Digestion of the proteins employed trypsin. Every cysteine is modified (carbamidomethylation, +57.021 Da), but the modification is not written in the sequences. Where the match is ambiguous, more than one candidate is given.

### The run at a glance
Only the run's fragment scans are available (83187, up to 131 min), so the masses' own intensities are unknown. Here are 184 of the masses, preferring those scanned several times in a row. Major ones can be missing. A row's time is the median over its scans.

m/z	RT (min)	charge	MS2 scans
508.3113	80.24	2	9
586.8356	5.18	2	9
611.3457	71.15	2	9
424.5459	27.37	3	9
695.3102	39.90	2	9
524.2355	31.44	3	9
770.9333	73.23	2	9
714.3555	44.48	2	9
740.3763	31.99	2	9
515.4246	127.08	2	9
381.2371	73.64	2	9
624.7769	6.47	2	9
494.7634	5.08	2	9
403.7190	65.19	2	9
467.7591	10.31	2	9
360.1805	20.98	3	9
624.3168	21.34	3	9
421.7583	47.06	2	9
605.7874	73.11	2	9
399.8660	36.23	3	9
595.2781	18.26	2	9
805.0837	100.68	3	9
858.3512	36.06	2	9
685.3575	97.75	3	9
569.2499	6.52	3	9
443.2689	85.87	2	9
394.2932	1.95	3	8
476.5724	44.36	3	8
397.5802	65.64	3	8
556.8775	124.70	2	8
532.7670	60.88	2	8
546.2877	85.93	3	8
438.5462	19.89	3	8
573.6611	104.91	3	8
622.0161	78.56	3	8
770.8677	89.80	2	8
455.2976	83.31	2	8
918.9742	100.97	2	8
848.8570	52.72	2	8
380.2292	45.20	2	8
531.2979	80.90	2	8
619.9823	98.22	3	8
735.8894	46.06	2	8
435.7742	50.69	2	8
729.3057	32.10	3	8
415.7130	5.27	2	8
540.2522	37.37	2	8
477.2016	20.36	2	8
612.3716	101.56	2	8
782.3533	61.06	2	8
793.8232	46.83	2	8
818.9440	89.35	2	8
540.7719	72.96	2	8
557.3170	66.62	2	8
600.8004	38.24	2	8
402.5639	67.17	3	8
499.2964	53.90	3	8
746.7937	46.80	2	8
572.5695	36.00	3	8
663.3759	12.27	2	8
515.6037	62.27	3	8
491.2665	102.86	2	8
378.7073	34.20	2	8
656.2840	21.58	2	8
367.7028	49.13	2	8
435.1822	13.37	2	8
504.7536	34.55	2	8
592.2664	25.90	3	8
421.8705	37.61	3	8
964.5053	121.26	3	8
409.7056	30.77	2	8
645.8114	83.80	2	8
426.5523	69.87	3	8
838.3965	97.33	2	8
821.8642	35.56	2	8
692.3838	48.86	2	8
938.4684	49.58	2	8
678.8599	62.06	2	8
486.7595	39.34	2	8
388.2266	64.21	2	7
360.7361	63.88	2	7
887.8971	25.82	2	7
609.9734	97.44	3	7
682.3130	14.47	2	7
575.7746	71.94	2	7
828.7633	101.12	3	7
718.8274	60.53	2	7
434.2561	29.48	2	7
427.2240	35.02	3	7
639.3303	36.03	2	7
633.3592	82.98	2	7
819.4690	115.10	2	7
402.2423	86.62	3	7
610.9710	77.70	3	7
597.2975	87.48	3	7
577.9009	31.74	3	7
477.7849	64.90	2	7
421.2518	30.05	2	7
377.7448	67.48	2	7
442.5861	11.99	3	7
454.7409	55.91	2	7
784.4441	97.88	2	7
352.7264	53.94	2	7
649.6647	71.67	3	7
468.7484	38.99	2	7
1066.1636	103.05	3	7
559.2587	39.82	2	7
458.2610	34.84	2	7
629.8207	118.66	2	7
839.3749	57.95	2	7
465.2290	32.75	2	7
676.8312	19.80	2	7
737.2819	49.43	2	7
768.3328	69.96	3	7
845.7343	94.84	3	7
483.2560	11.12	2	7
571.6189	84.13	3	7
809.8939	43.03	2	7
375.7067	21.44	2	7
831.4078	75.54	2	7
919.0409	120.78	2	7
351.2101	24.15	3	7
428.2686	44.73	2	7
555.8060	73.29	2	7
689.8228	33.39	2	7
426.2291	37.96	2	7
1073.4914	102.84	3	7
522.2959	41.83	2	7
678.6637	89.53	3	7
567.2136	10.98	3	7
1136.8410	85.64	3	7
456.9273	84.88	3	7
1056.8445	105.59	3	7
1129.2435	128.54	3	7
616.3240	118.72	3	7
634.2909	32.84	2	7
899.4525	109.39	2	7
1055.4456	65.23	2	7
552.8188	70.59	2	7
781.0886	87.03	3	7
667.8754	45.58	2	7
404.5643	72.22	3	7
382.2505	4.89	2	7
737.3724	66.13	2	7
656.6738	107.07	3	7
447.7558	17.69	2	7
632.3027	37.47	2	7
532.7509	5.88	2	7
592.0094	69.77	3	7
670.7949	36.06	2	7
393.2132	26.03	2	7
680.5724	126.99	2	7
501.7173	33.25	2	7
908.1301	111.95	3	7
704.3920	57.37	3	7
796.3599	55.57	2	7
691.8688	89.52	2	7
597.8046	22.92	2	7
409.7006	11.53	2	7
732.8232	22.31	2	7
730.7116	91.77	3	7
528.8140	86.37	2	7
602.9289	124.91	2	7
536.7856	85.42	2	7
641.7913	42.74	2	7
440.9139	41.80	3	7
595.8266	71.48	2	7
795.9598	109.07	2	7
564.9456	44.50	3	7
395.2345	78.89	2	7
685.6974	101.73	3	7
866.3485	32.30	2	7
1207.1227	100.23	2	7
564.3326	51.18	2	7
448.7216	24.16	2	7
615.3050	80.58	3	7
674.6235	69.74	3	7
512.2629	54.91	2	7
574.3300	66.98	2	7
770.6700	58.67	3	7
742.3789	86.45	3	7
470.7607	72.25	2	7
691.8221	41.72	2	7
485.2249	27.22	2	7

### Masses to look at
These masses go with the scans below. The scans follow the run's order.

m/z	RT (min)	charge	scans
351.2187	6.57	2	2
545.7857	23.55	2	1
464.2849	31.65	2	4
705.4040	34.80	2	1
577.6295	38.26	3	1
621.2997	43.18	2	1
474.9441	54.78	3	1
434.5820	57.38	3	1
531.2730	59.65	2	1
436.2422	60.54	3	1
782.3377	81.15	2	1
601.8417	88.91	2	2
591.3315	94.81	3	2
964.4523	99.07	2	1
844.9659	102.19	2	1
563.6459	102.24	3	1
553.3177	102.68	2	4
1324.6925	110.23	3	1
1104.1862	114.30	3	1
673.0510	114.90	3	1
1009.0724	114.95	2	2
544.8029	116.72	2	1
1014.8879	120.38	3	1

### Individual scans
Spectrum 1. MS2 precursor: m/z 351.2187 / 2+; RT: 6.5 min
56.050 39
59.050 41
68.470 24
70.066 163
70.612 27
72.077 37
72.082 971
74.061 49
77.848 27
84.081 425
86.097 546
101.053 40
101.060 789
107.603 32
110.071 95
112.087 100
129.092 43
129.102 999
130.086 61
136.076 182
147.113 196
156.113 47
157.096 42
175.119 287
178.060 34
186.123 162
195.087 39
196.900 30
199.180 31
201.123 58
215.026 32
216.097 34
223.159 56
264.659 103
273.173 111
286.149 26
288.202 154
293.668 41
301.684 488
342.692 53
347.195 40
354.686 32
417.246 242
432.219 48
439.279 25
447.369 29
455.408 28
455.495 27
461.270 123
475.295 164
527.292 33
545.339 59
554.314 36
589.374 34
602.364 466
Matches: none found

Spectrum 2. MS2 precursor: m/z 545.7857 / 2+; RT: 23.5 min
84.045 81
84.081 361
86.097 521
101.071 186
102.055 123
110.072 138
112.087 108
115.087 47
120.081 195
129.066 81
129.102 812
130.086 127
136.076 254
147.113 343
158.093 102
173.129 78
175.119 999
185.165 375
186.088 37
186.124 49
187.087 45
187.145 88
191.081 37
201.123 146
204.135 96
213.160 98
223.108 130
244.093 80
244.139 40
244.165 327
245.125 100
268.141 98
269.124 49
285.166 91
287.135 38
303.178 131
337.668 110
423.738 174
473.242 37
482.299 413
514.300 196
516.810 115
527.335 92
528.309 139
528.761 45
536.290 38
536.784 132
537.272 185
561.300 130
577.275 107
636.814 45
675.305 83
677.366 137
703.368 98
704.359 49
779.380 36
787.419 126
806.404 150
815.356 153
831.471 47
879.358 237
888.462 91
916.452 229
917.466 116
Matches:
1. AGREYPLER: near certain, 99%
Labelled peaks:
m/z 175.119: y1
m/z 86.097: immonium L/I
m/z 136.076: immonium Y
m/z 916.452: b8
m/z 514.300: y4
m/z 101.071: a2
m/z 537.272: precursor-NH3 2+
m/z 806.404: y6
m/z 677.366: y5
m/z 536.784: precursor-H2O 2+
m/z 787.419: b7
m/z 102.055: immonium E
m/z 337.668: b6 2+
m/z 112.087: immonium R-NH3
m/z 577.275: b5
m/z 158.093: y1-NH3
m/z 268.141: b3-NH3
m/z 285.166: b3
m/z 888.462: a8
m/z 84.045: immonium E-H2O
m/z 129.066: b2
m/z 287.135: y2-NH3
m/z 473.242: y7-NH3 2+

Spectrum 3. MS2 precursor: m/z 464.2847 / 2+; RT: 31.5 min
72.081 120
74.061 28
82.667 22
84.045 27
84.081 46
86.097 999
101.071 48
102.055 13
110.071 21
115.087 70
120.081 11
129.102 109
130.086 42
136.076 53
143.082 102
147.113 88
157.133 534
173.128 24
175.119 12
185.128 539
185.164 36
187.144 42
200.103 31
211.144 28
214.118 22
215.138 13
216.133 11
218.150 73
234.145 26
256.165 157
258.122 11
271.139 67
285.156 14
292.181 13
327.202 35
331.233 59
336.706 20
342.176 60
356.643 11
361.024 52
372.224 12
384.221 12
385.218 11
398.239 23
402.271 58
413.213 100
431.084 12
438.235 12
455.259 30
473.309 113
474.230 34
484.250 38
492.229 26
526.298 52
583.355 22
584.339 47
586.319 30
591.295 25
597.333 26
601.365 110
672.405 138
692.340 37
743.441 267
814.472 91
Matches:
1. LAAAQAAIAK: near certain, 99%
Labelled peaks:
m/z 86.097: immonium L/I
m/z 185.128: b2
m/z 157.133: a2
m/z 743.441: y8
m/z 256.165: b3
m/z 672.405: y7
m/z 473.309: y5
m/z 601.365: y6
m/z 129.102: y1-H2O
m/z 143.082: int(AA)
m/z 814.472: y9
m/z 147.113: y1
m/z 218.150: y2
m/z 115.087: int(AA-CO)
m/z 271.139: int(AAQ)
m/z 342.176: int(AAAQ)
m/z 331.233: y3
m/z 402.271: y4
m/z 526.298: b6
m/z 101.071: immonium Q
m/z 584.339: y6-NH3
m/z 84.081: immonium K-NH3
m/z 130.086: y1-NH3
m/z 327.202: b4
m/z 200.103: int(AQ)
m/z 455.259: b5
m/z 84.045: immonium Q-NH3
m/z 597.333: b7
m/z 214.118: int(AAA)
m/z 336.706: y7 2+
m/z 384.221: int(QAAI)
m/z 438.235: b5-NH3
m/z 372.224: y8 2+

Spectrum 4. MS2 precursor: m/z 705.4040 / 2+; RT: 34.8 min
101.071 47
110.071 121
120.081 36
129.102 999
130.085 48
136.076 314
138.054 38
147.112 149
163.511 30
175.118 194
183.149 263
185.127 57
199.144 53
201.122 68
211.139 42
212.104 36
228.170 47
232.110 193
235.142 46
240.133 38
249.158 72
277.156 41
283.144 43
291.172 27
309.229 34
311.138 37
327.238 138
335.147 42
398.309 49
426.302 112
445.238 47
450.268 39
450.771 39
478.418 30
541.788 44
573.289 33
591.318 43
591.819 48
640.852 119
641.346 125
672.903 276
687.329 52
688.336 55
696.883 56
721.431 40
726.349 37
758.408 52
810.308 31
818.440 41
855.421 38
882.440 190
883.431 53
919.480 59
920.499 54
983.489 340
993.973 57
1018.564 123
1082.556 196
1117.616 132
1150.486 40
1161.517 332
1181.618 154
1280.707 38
Matches: no peptide assigned

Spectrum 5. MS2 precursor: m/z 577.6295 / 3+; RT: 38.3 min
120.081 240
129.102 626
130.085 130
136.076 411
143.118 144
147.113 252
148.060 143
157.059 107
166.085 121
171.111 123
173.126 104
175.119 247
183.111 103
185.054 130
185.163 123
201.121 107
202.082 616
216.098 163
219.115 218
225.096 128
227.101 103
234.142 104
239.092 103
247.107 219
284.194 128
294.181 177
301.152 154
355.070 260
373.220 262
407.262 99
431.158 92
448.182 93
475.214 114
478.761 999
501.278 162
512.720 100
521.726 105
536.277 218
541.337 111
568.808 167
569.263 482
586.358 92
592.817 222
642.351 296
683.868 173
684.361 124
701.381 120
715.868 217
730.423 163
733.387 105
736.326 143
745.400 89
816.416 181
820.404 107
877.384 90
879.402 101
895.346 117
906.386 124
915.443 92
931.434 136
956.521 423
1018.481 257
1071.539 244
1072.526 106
Matches:
1. SNVM(+15.99)VIDPETKQPTR: near certain, 99%
Labelled peaks:
m/z 478.761: y8 2+
m/z 202.082: b2
m/z 956.521: y8
m/z 642.351: y11 2+
m/z 373.220: y3
m/z 175.119: y1
m/z 1071.539: y9
m/z 592.817: y10 2+
m/z 536.277: y9 2+
m/z 715.868: y12 2+
m/z 683.868: y12-CH4SO 2+
m/z 730.423: y6
m/z 501.278: y4
m/z 301.152: b3
m/z 185.054: b2-NH3
m/z 448.182: b4
m/z 431.158: b4-NH3

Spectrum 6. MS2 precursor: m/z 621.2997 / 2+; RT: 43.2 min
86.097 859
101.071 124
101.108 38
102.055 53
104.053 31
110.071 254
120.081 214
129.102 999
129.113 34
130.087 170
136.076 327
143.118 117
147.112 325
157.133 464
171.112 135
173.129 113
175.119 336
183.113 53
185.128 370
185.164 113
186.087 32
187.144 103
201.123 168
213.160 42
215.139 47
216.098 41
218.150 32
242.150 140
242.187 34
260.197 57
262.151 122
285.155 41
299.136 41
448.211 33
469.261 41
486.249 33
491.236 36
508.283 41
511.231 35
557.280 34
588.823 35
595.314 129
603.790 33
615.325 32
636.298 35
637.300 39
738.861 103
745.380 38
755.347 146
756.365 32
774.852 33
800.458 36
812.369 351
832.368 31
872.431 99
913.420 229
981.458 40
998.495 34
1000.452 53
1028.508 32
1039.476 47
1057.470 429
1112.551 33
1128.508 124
Matches:
1. LAGSTGCSFVSR: near certain, 99%
Labelled peaks:
m/z 86.097: immonium L/I
m/z 157.133: a2
m/z 1057.470: y10
m/z 185.128: b2
m/z 812.369: y7
m/z 175.119: y1
m/z 913.420: y8
m/z 120.081: immonium F
m/z 755.347: y6
m/z 242.150: b3
m/z 595.314: y5
m/z 1128.508: y11
m/z 262.151: y2
m/z 1000.452: y9
m/z 216.098: int(AGS)
m/z 508.283: y4
m/z 129.113: immonium R
m/z 448.211: y8-H2O 2+

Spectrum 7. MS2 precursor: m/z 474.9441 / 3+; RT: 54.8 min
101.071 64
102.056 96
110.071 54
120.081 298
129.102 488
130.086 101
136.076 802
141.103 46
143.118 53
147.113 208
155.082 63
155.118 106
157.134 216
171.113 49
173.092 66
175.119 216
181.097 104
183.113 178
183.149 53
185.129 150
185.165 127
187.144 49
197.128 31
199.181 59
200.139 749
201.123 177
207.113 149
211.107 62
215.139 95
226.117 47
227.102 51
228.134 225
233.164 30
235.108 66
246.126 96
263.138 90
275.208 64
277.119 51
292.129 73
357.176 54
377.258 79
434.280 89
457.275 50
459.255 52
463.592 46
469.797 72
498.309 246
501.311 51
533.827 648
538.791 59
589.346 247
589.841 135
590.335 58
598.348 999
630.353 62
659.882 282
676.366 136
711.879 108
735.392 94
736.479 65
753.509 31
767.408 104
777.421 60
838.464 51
Matches:
1. NLEAGANPIVLRR: near certain, 99%
Labelled peaks:
m/z 598.348: y11 2+
m/z 200.139: a2
m/z 533.827: y10 2+
m/z 589.346: y11-H2O 2+
m/z 498.309: y9 2+
m/z 228.134: b2
m/z 175.119: y1
m/z 589.841: y11-NH3 2+
m/z 102.056: immonium E
m/z 434.280: y7 2+
m/z 377.258: y6 2+
m/z 469.797: y8 2+
m/z 736.479: y6-NH3
m/z 211.107: b2-NH3
m/z 357.176: b3
m/z 753.509: y6

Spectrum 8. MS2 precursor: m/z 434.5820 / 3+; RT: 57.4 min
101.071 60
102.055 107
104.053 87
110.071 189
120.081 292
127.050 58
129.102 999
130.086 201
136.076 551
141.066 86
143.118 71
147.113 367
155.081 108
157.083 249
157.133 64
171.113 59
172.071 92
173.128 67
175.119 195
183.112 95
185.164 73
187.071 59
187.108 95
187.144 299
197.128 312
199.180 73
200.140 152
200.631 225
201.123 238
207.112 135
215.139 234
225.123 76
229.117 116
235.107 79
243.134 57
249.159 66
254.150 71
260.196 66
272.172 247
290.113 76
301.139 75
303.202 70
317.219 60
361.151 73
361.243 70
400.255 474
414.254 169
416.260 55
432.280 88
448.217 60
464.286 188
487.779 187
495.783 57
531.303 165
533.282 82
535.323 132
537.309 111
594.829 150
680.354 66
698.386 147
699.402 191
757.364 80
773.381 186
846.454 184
Matches:
1. LDVKDGELATIK: near certain, 99%
Labelled peaks:
m/z 129.102: y1-H2O
m/z 147.113: y1
m/z 201.123: a2
m/z 130.086: y1-NH3
m/z 487.779: y9 2+
m/z 846.454: y8
m/z 594.829: y11 2+
m/z 229.117: b2
m/z 537.309: y10 2+
m/z 102.055: immonium E
m/z 432.280: y4
m/z 757.364: b7
m/z 361.243: y3
m/z 260.196: y2

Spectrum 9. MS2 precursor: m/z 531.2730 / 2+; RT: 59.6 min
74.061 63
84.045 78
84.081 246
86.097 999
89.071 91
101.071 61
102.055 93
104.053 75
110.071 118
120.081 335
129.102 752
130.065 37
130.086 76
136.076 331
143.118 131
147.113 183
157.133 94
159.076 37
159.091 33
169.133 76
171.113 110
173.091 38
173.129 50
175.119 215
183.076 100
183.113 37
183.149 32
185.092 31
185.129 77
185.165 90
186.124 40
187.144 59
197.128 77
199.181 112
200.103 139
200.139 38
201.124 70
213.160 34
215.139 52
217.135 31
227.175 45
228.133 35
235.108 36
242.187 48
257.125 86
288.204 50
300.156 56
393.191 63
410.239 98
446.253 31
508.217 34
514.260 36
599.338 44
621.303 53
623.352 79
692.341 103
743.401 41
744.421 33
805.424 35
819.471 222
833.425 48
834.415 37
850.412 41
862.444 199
Matches:
1. AQGLALDMSR: near certain, 99%
Labelled peaks:
m/z 86.097: immonium L/I
m/z 175.119: y1
m/z 862.444: y8
m/z 200.103: b2
m/z 692.341: y6
m/z 183.076: b2-NH3
m/z 257.125: b3
m/z 84.045: immonium Q-NH3
m/z 104.053: immonium M
m/z 393.191: y3
m/z 101.071: immonium Q
m/z 300.156: int(ALD)
m/z 621.303: y5
m/z 805.424: y7
m/z 508.217: y4

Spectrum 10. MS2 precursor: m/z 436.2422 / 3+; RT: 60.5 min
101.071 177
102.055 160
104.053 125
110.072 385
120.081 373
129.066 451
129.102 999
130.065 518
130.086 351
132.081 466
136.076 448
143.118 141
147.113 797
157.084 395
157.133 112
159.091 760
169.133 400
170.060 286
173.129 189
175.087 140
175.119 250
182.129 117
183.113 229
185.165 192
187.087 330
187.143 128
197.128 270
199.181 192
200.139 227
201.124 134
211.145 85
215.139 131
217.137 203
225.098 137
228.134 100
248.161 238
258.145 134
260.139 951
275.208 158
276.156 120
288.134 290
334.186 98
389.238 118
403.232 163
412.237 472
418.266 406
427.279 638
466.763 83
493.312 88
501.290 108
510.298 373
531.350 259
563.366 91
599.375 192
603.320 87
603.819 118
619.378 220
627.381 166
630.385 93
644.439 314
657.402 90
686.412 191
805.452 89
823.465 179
Matches: not identified

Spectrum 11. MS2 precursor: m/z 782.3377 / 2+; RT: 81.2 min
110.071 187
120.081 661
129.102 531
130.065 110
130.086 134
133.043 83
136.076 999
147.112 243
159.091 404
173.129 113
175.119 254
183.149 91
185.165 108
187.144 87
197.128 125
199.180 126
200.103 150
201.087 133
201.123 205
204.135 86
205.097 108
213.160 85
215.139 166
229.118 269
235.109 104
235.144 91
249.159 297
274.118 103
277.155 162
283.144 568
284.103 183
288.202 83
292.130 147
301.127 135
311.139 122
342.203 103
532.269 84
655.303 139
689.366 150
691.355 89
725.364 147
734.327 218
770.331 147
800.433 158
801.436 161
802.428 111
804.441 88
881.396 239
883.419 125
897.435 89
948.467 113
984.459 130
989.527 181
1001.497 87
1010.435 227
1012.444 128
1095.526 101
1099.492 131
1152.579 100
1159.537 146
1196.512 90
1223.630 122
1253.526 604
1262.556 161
Matches:
1. YFGGEEFSDDEIR: near certain, 99%
Labelled peaks:
m/z 136.076: immonium Y
m/z 120.081: immonium F
m/z 1253.526: y11
m/z 283.144: a2
m/z 175.119: y1
m/z 881.396: y7
m/z 1010.435: y8
m/z 734.327: y6
m/z 311.139: b2
m/z 1196.512: y10
m/z 532.269: y4
m/z 288.202: y2

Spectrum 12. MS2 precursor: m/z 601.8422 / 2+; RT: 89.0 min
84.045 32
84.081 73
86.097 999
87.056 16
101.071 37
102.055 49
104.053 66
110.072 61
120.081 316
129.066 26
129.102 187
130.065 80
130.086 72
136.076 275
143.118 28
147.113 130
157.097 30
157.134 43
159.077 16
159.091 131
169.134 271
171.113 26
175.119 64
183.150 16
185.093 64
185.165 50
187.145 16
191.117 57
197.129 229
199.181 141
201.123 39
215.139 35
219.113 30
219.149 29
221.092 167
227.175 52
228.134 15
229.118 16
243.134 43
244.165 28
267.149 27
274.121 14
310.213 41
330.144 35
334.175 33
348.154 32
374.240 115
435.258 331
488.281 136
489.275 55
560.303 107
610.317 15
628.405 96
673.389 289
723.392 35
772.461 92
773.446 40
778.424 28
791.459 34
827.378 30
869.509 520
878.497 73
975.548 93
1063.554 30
Matches:
1. YGIPVIADGGIK: near certain, 99%
Labelled peaks:
m/z 86.097: immonium L/I
m/z 869.509: y9
m/z 435.258: y9 2+
m/z 673.389: y7
m/z 136.076: immonium Y
m/z 169.134: int(PV-CO)
m/z 197.129: int(PV)
m/z 129.102: y1-H2O
m/z 221.092: b2
m/z 147.113: y1
m/z 374.240: y4
m/z 560.303: y6
m/z 772.461: y8
m/z 84.081: immonium K-NH3
m/z 130.086: y1-NH3
m/z 310.213: int(IPV)
m/z 334.175: b3
m/z 143.118: int(GI-CO)
m/z 171.113: int(GI)
m/z 228.134: int(GGI)

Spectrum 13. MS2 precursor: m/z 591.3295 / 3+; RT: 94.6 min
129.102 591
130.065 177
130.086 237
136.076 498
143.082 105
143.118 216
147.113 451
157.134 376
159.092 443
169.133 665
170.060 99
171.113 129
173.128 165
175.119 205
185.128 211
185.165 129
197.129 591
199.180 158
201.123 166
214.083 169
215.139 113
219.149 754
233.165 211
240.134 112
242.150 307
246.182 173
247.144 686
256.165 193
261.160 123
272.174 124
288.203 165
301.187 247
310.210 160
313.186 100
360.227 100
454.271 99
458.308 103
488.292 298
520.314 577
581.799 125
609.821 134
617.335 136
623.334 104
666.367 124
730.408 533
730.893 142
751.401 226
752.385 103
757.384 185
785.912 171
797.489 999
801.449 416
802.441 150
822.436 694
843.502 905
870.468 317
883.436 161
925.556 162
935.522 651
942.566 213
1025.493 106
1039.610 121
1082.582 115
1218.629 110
Matches:
1. LAQGALGDVMDKVVEVK: very likely, 90%
Labelled peaks:
m/z 129.102: y1-H2O
m/z 147.113: y1
m/z 157.134: a2
m/z 130.086: y1-NH3
m/z 185.128: b2
m/z 246.182: y2
m/z 785.912: y15-NH3 2+
m/z 609.821: y11 2+
m/z 666.367: y12 2+
m/z 1218.629: y11
m/z 313.186: b3
Likely co-fragmented peptide: AAPVLLEPIMK (2+, m/z 591.35): b2 143.082, b3 240.134, y4 488.292, y5 617.335, y7 843.502, y8 942.566

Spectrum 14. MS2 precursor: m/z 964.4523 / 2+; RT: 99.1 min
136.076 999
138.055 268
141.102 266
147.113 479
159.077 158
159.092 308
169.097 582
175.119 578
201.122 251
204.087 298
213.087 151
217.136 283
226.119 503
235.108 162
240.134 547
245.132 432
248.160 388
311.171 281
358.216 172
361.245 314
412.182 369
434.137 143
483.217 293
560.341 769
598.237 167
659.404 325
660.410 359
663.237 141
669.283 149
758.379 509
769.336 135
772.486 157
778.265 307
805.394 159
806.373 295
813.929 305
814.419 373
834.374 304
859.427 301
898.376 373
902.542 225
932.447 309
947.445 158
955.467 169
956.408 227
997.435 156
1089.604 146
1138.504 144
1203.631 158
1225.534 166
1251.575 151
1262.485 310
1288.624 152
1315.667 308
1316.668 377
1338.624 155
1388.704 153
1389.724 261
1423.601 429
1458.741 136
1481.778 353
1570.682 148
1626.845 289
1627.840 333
Matches:
1. IMIFGDDYNTPDGTNVR: very likely, 90%
Labelled peaks:
m/z 136.076: immonium Y
m/z 175.119: y1
m/z 758.379: y7
m/z 245.132: b2
m/z 1423.601: y13
m/z 859.427: y8
m/z 217.136: a2
m/z 358.216: b3
m/z 955.467: y9-H2O
m/z 1570.682: y14

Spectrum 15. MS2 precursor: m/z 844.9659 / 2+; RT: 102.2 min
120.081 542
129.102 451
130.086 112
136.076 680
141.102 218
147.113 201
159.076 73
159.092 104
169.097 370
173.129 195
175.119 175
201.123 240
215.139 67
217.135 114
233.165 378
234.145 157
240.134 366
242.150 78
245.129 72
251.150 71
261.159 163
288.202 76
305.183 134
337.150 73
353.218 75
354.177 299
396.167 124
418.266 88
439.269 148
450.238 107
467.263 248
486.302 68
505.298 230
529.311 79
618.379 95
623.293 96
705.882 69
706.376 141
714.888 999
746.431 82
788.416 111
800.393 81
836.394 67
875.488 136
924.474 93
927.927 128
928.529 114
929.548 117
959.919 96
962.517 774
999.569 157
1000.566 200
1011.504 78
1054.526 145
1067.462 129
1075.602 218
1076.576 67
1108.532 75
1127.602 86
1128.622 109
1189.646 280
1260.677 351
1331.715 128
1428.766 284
Matches:
1. LFPAANISEQISLASK: near certain, 99%
Labelled peaks:
m/z 714.888: y14 2+
m/z 962.517: y9
m/z 120.081: immonium F
m/z 129.102: y1-H2O
m/z 233.165: a2
m/z 169.097: int(PA)
m/z 240.134: int(PAA)
m/z 1260.677: y12
m/z 354.177: int(PAAN)
m/z 1428.766: y14
m/z 1189.646: y11
m/z 467.263: int(PAANI)
m/z 201.123: int(IS)
m/z 505.298: y5
m/z 1075.602: y10
m/z 141.102: int(PA-CO)
m/z 147.113: y1
m/z 173.129: int(IS-CO)
m/z 261.159: b2
m/z 234.145: y2
m/z 1054.526: b10-NH3
m/z 706.376: y14-NH3 2+
m/z 875.488: y8
m/z 305.183: y3
m/z 1331.715: y13
m/z 217.135: int(FP-CO)
m/z 130.086: y1-NH3
m/z 788.416: y15 2+
m/z 618.379: y6
m/z 418.266: y4
m/z 746.431: y7
m/z 242.150: int(QI)
m/z 159.076: int(AS)
m/z 245.129: int(FP)
m/z 705.882: y14-H2O 2+

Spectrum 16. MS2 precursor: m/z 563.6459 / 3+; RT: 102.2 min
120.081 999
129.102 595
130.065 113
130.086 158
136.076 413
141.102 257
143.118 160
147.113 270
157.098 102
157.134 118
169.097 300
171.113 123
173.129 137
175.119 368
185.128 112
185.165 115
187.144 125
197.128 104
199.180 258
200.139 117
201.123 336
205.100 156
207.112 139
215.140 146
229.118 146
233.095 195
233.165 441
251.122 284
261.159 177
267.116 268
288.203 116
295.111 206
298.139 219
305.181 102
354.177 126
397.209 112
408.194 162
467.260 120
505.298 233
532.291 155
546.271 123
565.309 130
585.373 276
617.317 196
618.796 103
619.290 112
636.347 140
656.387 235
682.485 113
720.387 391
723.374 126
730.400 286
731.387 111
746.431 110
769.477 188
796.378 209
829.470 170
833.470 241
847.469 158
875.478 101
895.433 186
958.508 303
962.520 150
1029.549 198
The same neutral mass as scan 15, in a different charge state and at about the same time. The peaks in common include scan 15's b2, y1, y3, y5, y7, y8 and y9.
Matches:
1. LFPAANISEQISLASK: very likely, 90%
Labelled peaks:
m/z 120.081: immonium F
m/z 129.102: y1-H2O
m/z 233.165: a2
m/z 201.123: y4-NH3 2+
m/z 147.113: y1
m/z 505.298: y5
m/z 261.159: b2
m/z 130.086: y1-NH3
m/z 962.520: y9
m/z 354.177: int(PAAN)
m/z 467.260: int(PAANI)
m/z 746.431: y7
m/z 305.181: y3
m/z 875.478: y8

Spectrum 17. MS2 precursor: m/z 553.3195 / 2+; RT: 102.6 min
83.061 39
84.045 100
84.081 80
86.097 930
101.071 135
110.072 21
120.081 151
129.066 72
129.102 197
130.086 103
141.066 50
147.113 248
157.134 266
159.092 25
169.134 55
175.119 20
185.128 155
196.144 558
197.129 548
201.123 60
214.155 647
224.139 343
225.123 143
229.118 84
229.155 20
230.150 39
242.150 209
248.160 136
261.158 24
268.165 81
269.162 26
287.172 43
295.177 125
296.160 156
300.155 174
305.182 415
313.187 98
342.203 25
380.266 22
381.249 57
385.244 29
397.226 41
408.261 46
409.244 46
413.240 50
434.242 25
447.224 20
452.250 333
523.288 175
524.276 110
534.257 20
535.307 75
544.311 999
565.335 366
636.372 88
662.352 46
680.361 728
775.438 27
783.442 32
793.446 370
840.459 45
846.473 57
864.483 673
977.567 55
Matches:
1. QLALDLFGTK: very likely, 90%
Labelled peaks:
m/z 544.311: precursor-H2O 2+
m/z 86.097: immonium L/I
m/z 680.361: y6
m/z 864.483: y8
m/z 214.155: a2
m/z 305.182: y3
m/z 793.446: y7
m/z 565.335: y5
m/z 224.139: b2-H2O
m/z 452.250: y4
m/z 157.134: int(LA-CO)
m/z 147.113: y1
m/z 242.150: b2
m/z 129.102: y1-H2O
m/z 523.288: b5-H2O
m/z 300.155: int(ALD)
m/z 296.160: b3-NH3
m/z 185.128: int(LA)
m/z 120.081: immonium F
m/z 225.123: b2-NH3
m/z 248.160: y2
m/z 101.071: a1
m/z 295.177: b3-H2O
m/z 524.276: b5-NH3
m/z 130.086: y1-NH3
m/z 84.045: immonium Q-NH3
m/z 313.187: b3
m/z 636.372: b6-H2O
m/z 229.118: int(LD)
m/z 84.081: immonium K-NH3
m/z 201.123: int(LD-CO)
m/z 846.473: y8-H2O
m/z 977.567: y9
m/z 413.240: int(LALD)
m/z 409.244: b4-NH3
m/z 408.261: b4-H2O
m/z 662.352: y6-H2O
m/z 840.459: b8-H2O
m/z 287.172: y3-H2O
m/z 397.226: y7 2+
m/z 230.150: y2-H2O
m/z 783.442: b7-H2O
m/z 775.438: y7-H2O
m/z 342.203: int(LDL)
m/z 434.242: y4-H2O
m/z 261.158: int(LF)

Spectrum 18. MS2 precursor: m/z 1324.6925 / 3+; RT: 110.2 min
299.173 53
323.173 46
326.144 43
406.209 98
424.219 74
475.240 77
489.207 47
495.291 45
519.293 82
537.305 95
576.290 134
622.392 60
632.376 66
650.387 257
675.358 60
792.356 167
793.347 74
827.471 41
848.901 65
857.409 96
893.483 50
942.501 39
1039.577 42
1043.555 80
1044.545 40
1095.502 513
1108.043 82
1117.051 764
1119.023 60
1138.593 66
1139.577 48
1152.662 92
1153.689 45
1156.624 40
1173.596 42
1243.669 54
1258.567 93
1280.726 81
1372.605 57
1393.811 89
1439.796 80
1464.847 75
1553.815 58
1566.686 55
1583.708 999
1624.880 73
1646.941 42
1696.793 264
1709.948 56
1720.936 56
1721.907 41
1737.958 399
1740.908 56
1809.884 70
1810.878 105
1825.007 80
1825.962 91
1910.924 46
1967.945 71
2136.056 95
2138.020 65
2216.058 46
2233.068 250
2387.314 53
Matches:
1. LANPVSLTDKIQLACLPPAGTILPNNYPCYVTGWGR selected as M+2: near certain, 99%
Labelled peaks:
m/z 1583.708: y13
m/z 1117.051: y20 2+
m/z 1095.502: y9
m/z 1737.958: b16
m/z 1696.793: y14
m/z 2233.068: y20
m/z 792.356: y13 2+
m/z 576.290: y5
m/z 1810.878: y15 13C
m/z 537.305: int(PPAGTI)
m/z 2136.056: y19
m/z 1258.567: y10
m/z 1152.662: b11
m/z 1393.811: b13
m/z 1108.043: y20-H2O 2+
m/z 1280.726: b12
m/z 475.240: y4
m/z 1464.847: b14
m/z 424.219: int(PPAGT)
m/z 1624.880: b15
m/z 1967.945: y17
m/z 1809.884: y15
m/z 848.901: y14 2+
m/z 675.358: y6
m/z 1372.605: y11
m/z 1720.936: b16-NH3
m/z 1566.686: y13-NH3
m/z 299.173: b3
m/z 2387.314: b23
m/z 893.483: b9-H2O
m/z 489.207: int(PNNY)
m/z 1910.924: y16
m/z 2216.058: y20-NH3
m/z 323.173: int(PPAG)
m/z 495.291: b5
m/z 326.144: int(PNN)
m/z 1039.577: b10
m/z 1173.596: y21 2+

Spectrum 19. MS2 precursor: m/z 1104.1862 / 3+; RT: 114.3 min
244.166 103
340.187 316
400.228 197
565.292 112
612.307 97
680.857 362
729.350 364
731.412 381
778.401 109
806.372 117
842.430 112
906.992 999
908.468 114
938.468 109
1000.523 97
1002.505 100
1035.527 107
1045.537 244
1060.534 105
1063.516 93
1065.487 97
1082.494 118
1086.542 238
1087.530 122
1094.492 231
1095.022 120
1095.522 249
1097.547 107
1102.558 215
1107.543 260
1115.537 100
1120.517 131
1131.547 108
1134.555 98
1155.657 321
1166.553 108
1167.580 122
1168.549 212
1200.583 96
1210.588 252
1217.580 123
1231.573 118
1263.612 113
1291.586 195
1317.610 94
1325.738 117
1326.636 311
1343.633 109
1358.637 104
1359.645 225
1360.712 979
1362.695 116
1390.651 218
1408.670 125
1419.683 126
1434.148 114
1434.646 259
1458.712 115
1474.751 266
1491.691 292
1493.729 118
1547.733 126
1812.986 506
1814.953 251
Matches: unidentified

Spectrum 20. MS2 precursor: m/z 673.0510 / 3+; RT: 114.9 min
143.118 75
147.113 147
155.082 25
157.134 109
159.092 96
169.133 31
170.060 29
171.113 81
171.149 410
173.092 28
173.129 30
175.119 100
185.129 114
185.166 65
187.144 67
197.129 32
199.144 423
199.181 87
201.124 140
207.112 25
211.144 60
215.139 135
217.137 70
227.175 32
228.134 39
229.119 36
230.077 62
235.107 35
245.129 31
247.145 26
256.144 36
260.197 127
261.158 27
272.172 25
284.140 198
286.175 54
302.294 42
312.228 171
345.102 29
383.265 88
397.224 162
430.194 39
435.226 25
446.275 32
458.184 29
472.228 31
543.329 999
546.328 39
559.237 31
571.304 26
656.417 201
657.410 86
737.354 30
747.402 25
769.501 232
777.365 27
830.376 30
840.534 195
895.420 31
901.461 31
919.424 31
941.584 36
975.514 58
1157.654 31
Matches:
1. VVLAYSGGLDTTAIIPWLK: toss-up, 50%
2. VVLAYSGGLDTTALIPWLK: toss-up, 50%
Leucine and isoleucine cannot be told apart here.
Labelled peaks for the leading candidate:
m/z 543.329: y4
m/z 199.144: b2
m/z 171.149: a2
m/z 769.501: y6
m/z 656.417: y5
m/z 284.140: int(PW)
m/z 840.534: y7
m/z 312.228: b3
m/z 397.224: int(IPW)
m/z 147.113: y1
m/z 201.124: int(LD-CO)
m/z 260.197: y2
m/z 185.129: int(LA)
m/z 157.134: int(LA-CO)
m/z 159.092: immonium W
m/z 383.265: b4
m/z 199.181: int(II-CO)
m/z 171.113: int(GL)
m/z 143.118: int(GL-CO)
m/z 211.144: int(IP)
m/z 975.514: b10
m/z 286.175: int(TAI)
m/z 546.328: b5
m/z 228.134: int(GGL)
m/z 941.584: y8
m/z 256.144: int(PW-CO)
m/z 229.119: int(LD)
m/z 235.107: int(AY)
m/z 227.175: int(II)
m/z 446.275: y3
m/z 1157.654: y10
m/z 173.092: int(TA)
m/z 155.082: int(TA-H2O)
m/z 747.402: b8
m/z 435.226: int(LAYS)
m/z 207.112: int(AY-CO)

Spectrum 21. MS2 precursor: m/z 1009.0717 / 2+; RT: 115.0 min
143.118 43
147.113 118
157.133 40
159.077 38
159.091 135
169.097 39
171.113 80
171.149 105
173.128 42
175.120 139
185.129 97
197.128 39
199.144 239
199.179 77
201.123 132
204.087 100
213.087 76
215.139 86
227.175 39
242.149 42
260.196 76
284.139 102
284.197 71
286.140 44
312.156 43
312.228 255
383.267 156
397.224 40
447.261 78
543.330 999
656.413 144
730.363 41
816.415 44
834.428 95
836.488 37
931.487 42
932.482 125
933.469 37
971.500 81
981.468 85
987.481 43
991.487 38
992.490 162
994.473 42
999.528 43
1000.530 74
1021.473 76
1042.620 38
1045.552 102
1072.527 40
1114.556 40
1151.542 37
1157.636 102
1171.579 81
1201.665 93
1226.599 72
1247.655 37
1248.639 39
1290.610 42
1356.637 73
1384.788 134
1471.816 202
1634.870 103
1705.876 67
Matches:
1. VVLAYSGGLDTTAIIPWLK: toss-up, 50%
2. VVLAYSGGLDTTALIPWLK: toss-up, 50%
Leucine and isoleucine cannot be told apart here.
Labelled peaks for the leading candidate:
m/z 543.330: y4
m/z 312.228: b3
m/z 199.144: b2
m/z 1471.816: y14
m/z 383.267: b4
m/z 656.413: y5
m/z 159.091: immonium W
m/z 1384.788: y13
m/z 147.113: y1
m/z 171.149: a2
m/z 1634.870: y15
m/z 284.139: int(PW)
m/z 185.129: int(LA)
m/z 171.113: int(GL)
m/z 447.261: int(VLAY)
m/z 199.179: int(II-CO)
m/z 260.196: y2
m/z 284.197: int(VLA)
m/z 286.140: int(GLD)
m/z 143.118: int(GL-CO)
m/z 397.224: int(IPW)
m/z 157.133: int(LA-CO)
m/z 1248.639: b13
m/z 227.175: int(II)
m/z 1042.620: y9

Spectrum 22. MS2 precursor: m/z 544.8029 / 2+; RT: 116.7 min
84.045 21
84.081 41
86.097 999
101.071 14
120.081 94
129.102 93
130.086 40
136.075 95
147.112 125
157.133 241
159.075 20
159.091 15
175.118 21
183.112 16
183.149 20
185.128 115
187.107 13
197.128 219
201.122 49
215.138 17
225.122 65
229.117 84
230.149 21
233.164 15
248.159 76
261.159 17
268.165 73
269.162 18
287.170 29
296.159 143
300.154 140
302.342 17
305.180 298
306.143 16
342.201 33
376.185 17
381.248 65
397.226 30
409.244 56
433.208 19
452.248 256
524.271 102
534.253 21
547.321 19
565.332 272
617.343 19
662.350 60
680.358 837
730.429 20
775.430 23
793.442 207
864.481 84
Against scan 17, this peptide measures about 17.03 Da lighter. Shared peaks include scan 17's y2, y3, y4, y5, y6, y7, y7 2+ and y8. Moved by the same mass: scan 17's b2 to 225.122, b3 to 296.159.
Matches:
1. (-17.03)-QLALDLFGTK: near certain, 99%
Labelled peaks:
m/z 86.097: immonium L/I
m/z 680.358: y6
m/z 305.180: y3
m/z 565.332: y5
m/z 452.248: y4
m/z 157.133: int(LA-CO)
m/z 197.128: a2
m/z 793.442: y7
m/z 296.159: b3
m/z 300.154: int(ALD)
m/z 147.112: y1
m/z 185.128: int(LA)
m/z 524.271: b5
m/z 120.081: immonium F
m/z 129.102: y1-H2O
m/z 864.481: y8
m/z 229.117: int(LD)
m/z 248.159: y2
m/z 268.165: a3
m/z 381.248: a4
m/z 225.122: b2
m/z 662.350: y6-H2O
m/z 409.244: b4
m/z 201.122: int(LD-CO)
m/z 84.081: immonium K-NH3
m/z 130.086: y1-NH3
m/z 342.201: int(LDL)
m/z 397.226: y7 2+
m/z 287.170: y3-H2O
m/z 775.430: y7-H2O
m/z 230.149: y2-H2O
m/z 84.045: a1
m/z 159.075: int(GT)
m/z 547.321: y5-H2O
m/z 433.208: int(DLFG)
m/z 376.185: int(DLF)
m/z 261.159: int(LF)
m/z 306.143: int(FGT)
m/z 233.164: int(LF-CO)
m/z 101.071: immonium Q

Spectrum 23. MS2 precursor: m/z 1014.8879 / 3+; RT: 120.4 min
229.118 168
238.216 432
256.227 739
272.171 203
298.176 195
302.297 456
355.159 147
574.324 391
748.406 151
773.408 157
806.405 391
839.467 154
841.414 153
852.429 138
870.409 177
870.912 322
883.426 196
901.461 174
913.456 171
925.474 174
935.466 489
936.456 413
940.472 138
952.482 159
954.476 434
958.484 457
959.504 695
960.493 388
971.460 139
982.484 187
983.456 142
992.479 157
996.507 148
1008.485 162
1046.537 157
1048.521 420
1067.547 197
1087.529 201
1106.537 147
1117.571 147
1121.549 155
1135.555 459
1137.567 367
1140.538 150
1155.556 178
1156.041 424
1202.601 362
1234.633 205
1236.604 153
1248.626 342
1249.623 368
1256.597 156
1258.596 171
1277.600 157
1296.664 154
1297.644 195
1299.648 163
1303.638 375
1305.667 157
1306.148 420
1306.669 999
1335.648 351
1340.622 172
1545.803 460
Matches:
1. LAGDAGAGDILLLDVTPLSLSIETMGGIATR selected as M+2: toss-up, 60%
2. something unlisted: toss-up, 40%
Labelled peaks:
m/z 935.466: y9
m/z 1545.803: y15
m/z 1135.555: y11
m/z 954.476: b11
m/z 1048.521: y10
m/z 936.456: b11-H2O
m/z 574.324: y6
m/z 806.405: y8
m/z 1249.623: y12 13C
m/z 1248.626: y12
m/z 1234.633: y24-NH3 2+
m/z 1067.547: b12
m/z 773.408: y15 2+
m/z 841.414: b10
m/z 1117.571: y11-H2O

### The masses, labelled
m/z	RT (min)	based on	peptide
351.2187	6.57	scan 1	unlabelled
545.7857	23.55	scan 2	AGREYPLER
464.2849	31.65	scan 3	LAAAQAAIAK
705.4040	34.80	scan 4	unlabelled
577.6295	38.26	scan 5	SNVM(+15.99)VIDPETKQPTR
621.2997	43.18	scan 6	LAGSTGCSFVSR
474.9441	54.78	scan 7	NLEAGANPIVLRR
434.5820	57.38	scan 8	LDVKDGELATIK
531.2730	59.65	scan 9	AQGLALDMSR
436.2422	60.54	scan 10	unlabelled
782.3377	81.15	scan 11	YFGGEEFSDDEIR
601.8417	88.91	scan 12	YGIPVIADGGIK
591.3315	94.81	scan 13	LAQGALGDVMDKVVEVK
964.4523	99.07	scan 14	IMIFGDDYNTPDGTNVR
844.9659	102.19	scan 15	LFPAANISEQISLASK
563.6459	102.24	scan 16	LFPAANISEQISLASK
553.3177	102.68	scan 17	QLALDLFGTK
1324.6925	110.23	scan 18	LANPVSLTDKIQLACLPPAGTILPNNYPCYVTGWGR selected as M+2
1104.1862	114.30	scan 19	unlabelled
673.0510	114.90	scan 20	VVLAYSGGLDTTAIIPWLK (I or L uncertain)
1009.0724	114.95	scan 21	VVLAYSGGLDTTAIIPWLK (I or L uncertain)
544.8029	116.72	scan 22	(-17.03)-QLALDLFGTK
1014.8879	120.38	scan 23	LAGDAGAGDILLLDVTPLSLSIETMGGIATR selected as M+2 (uncertain)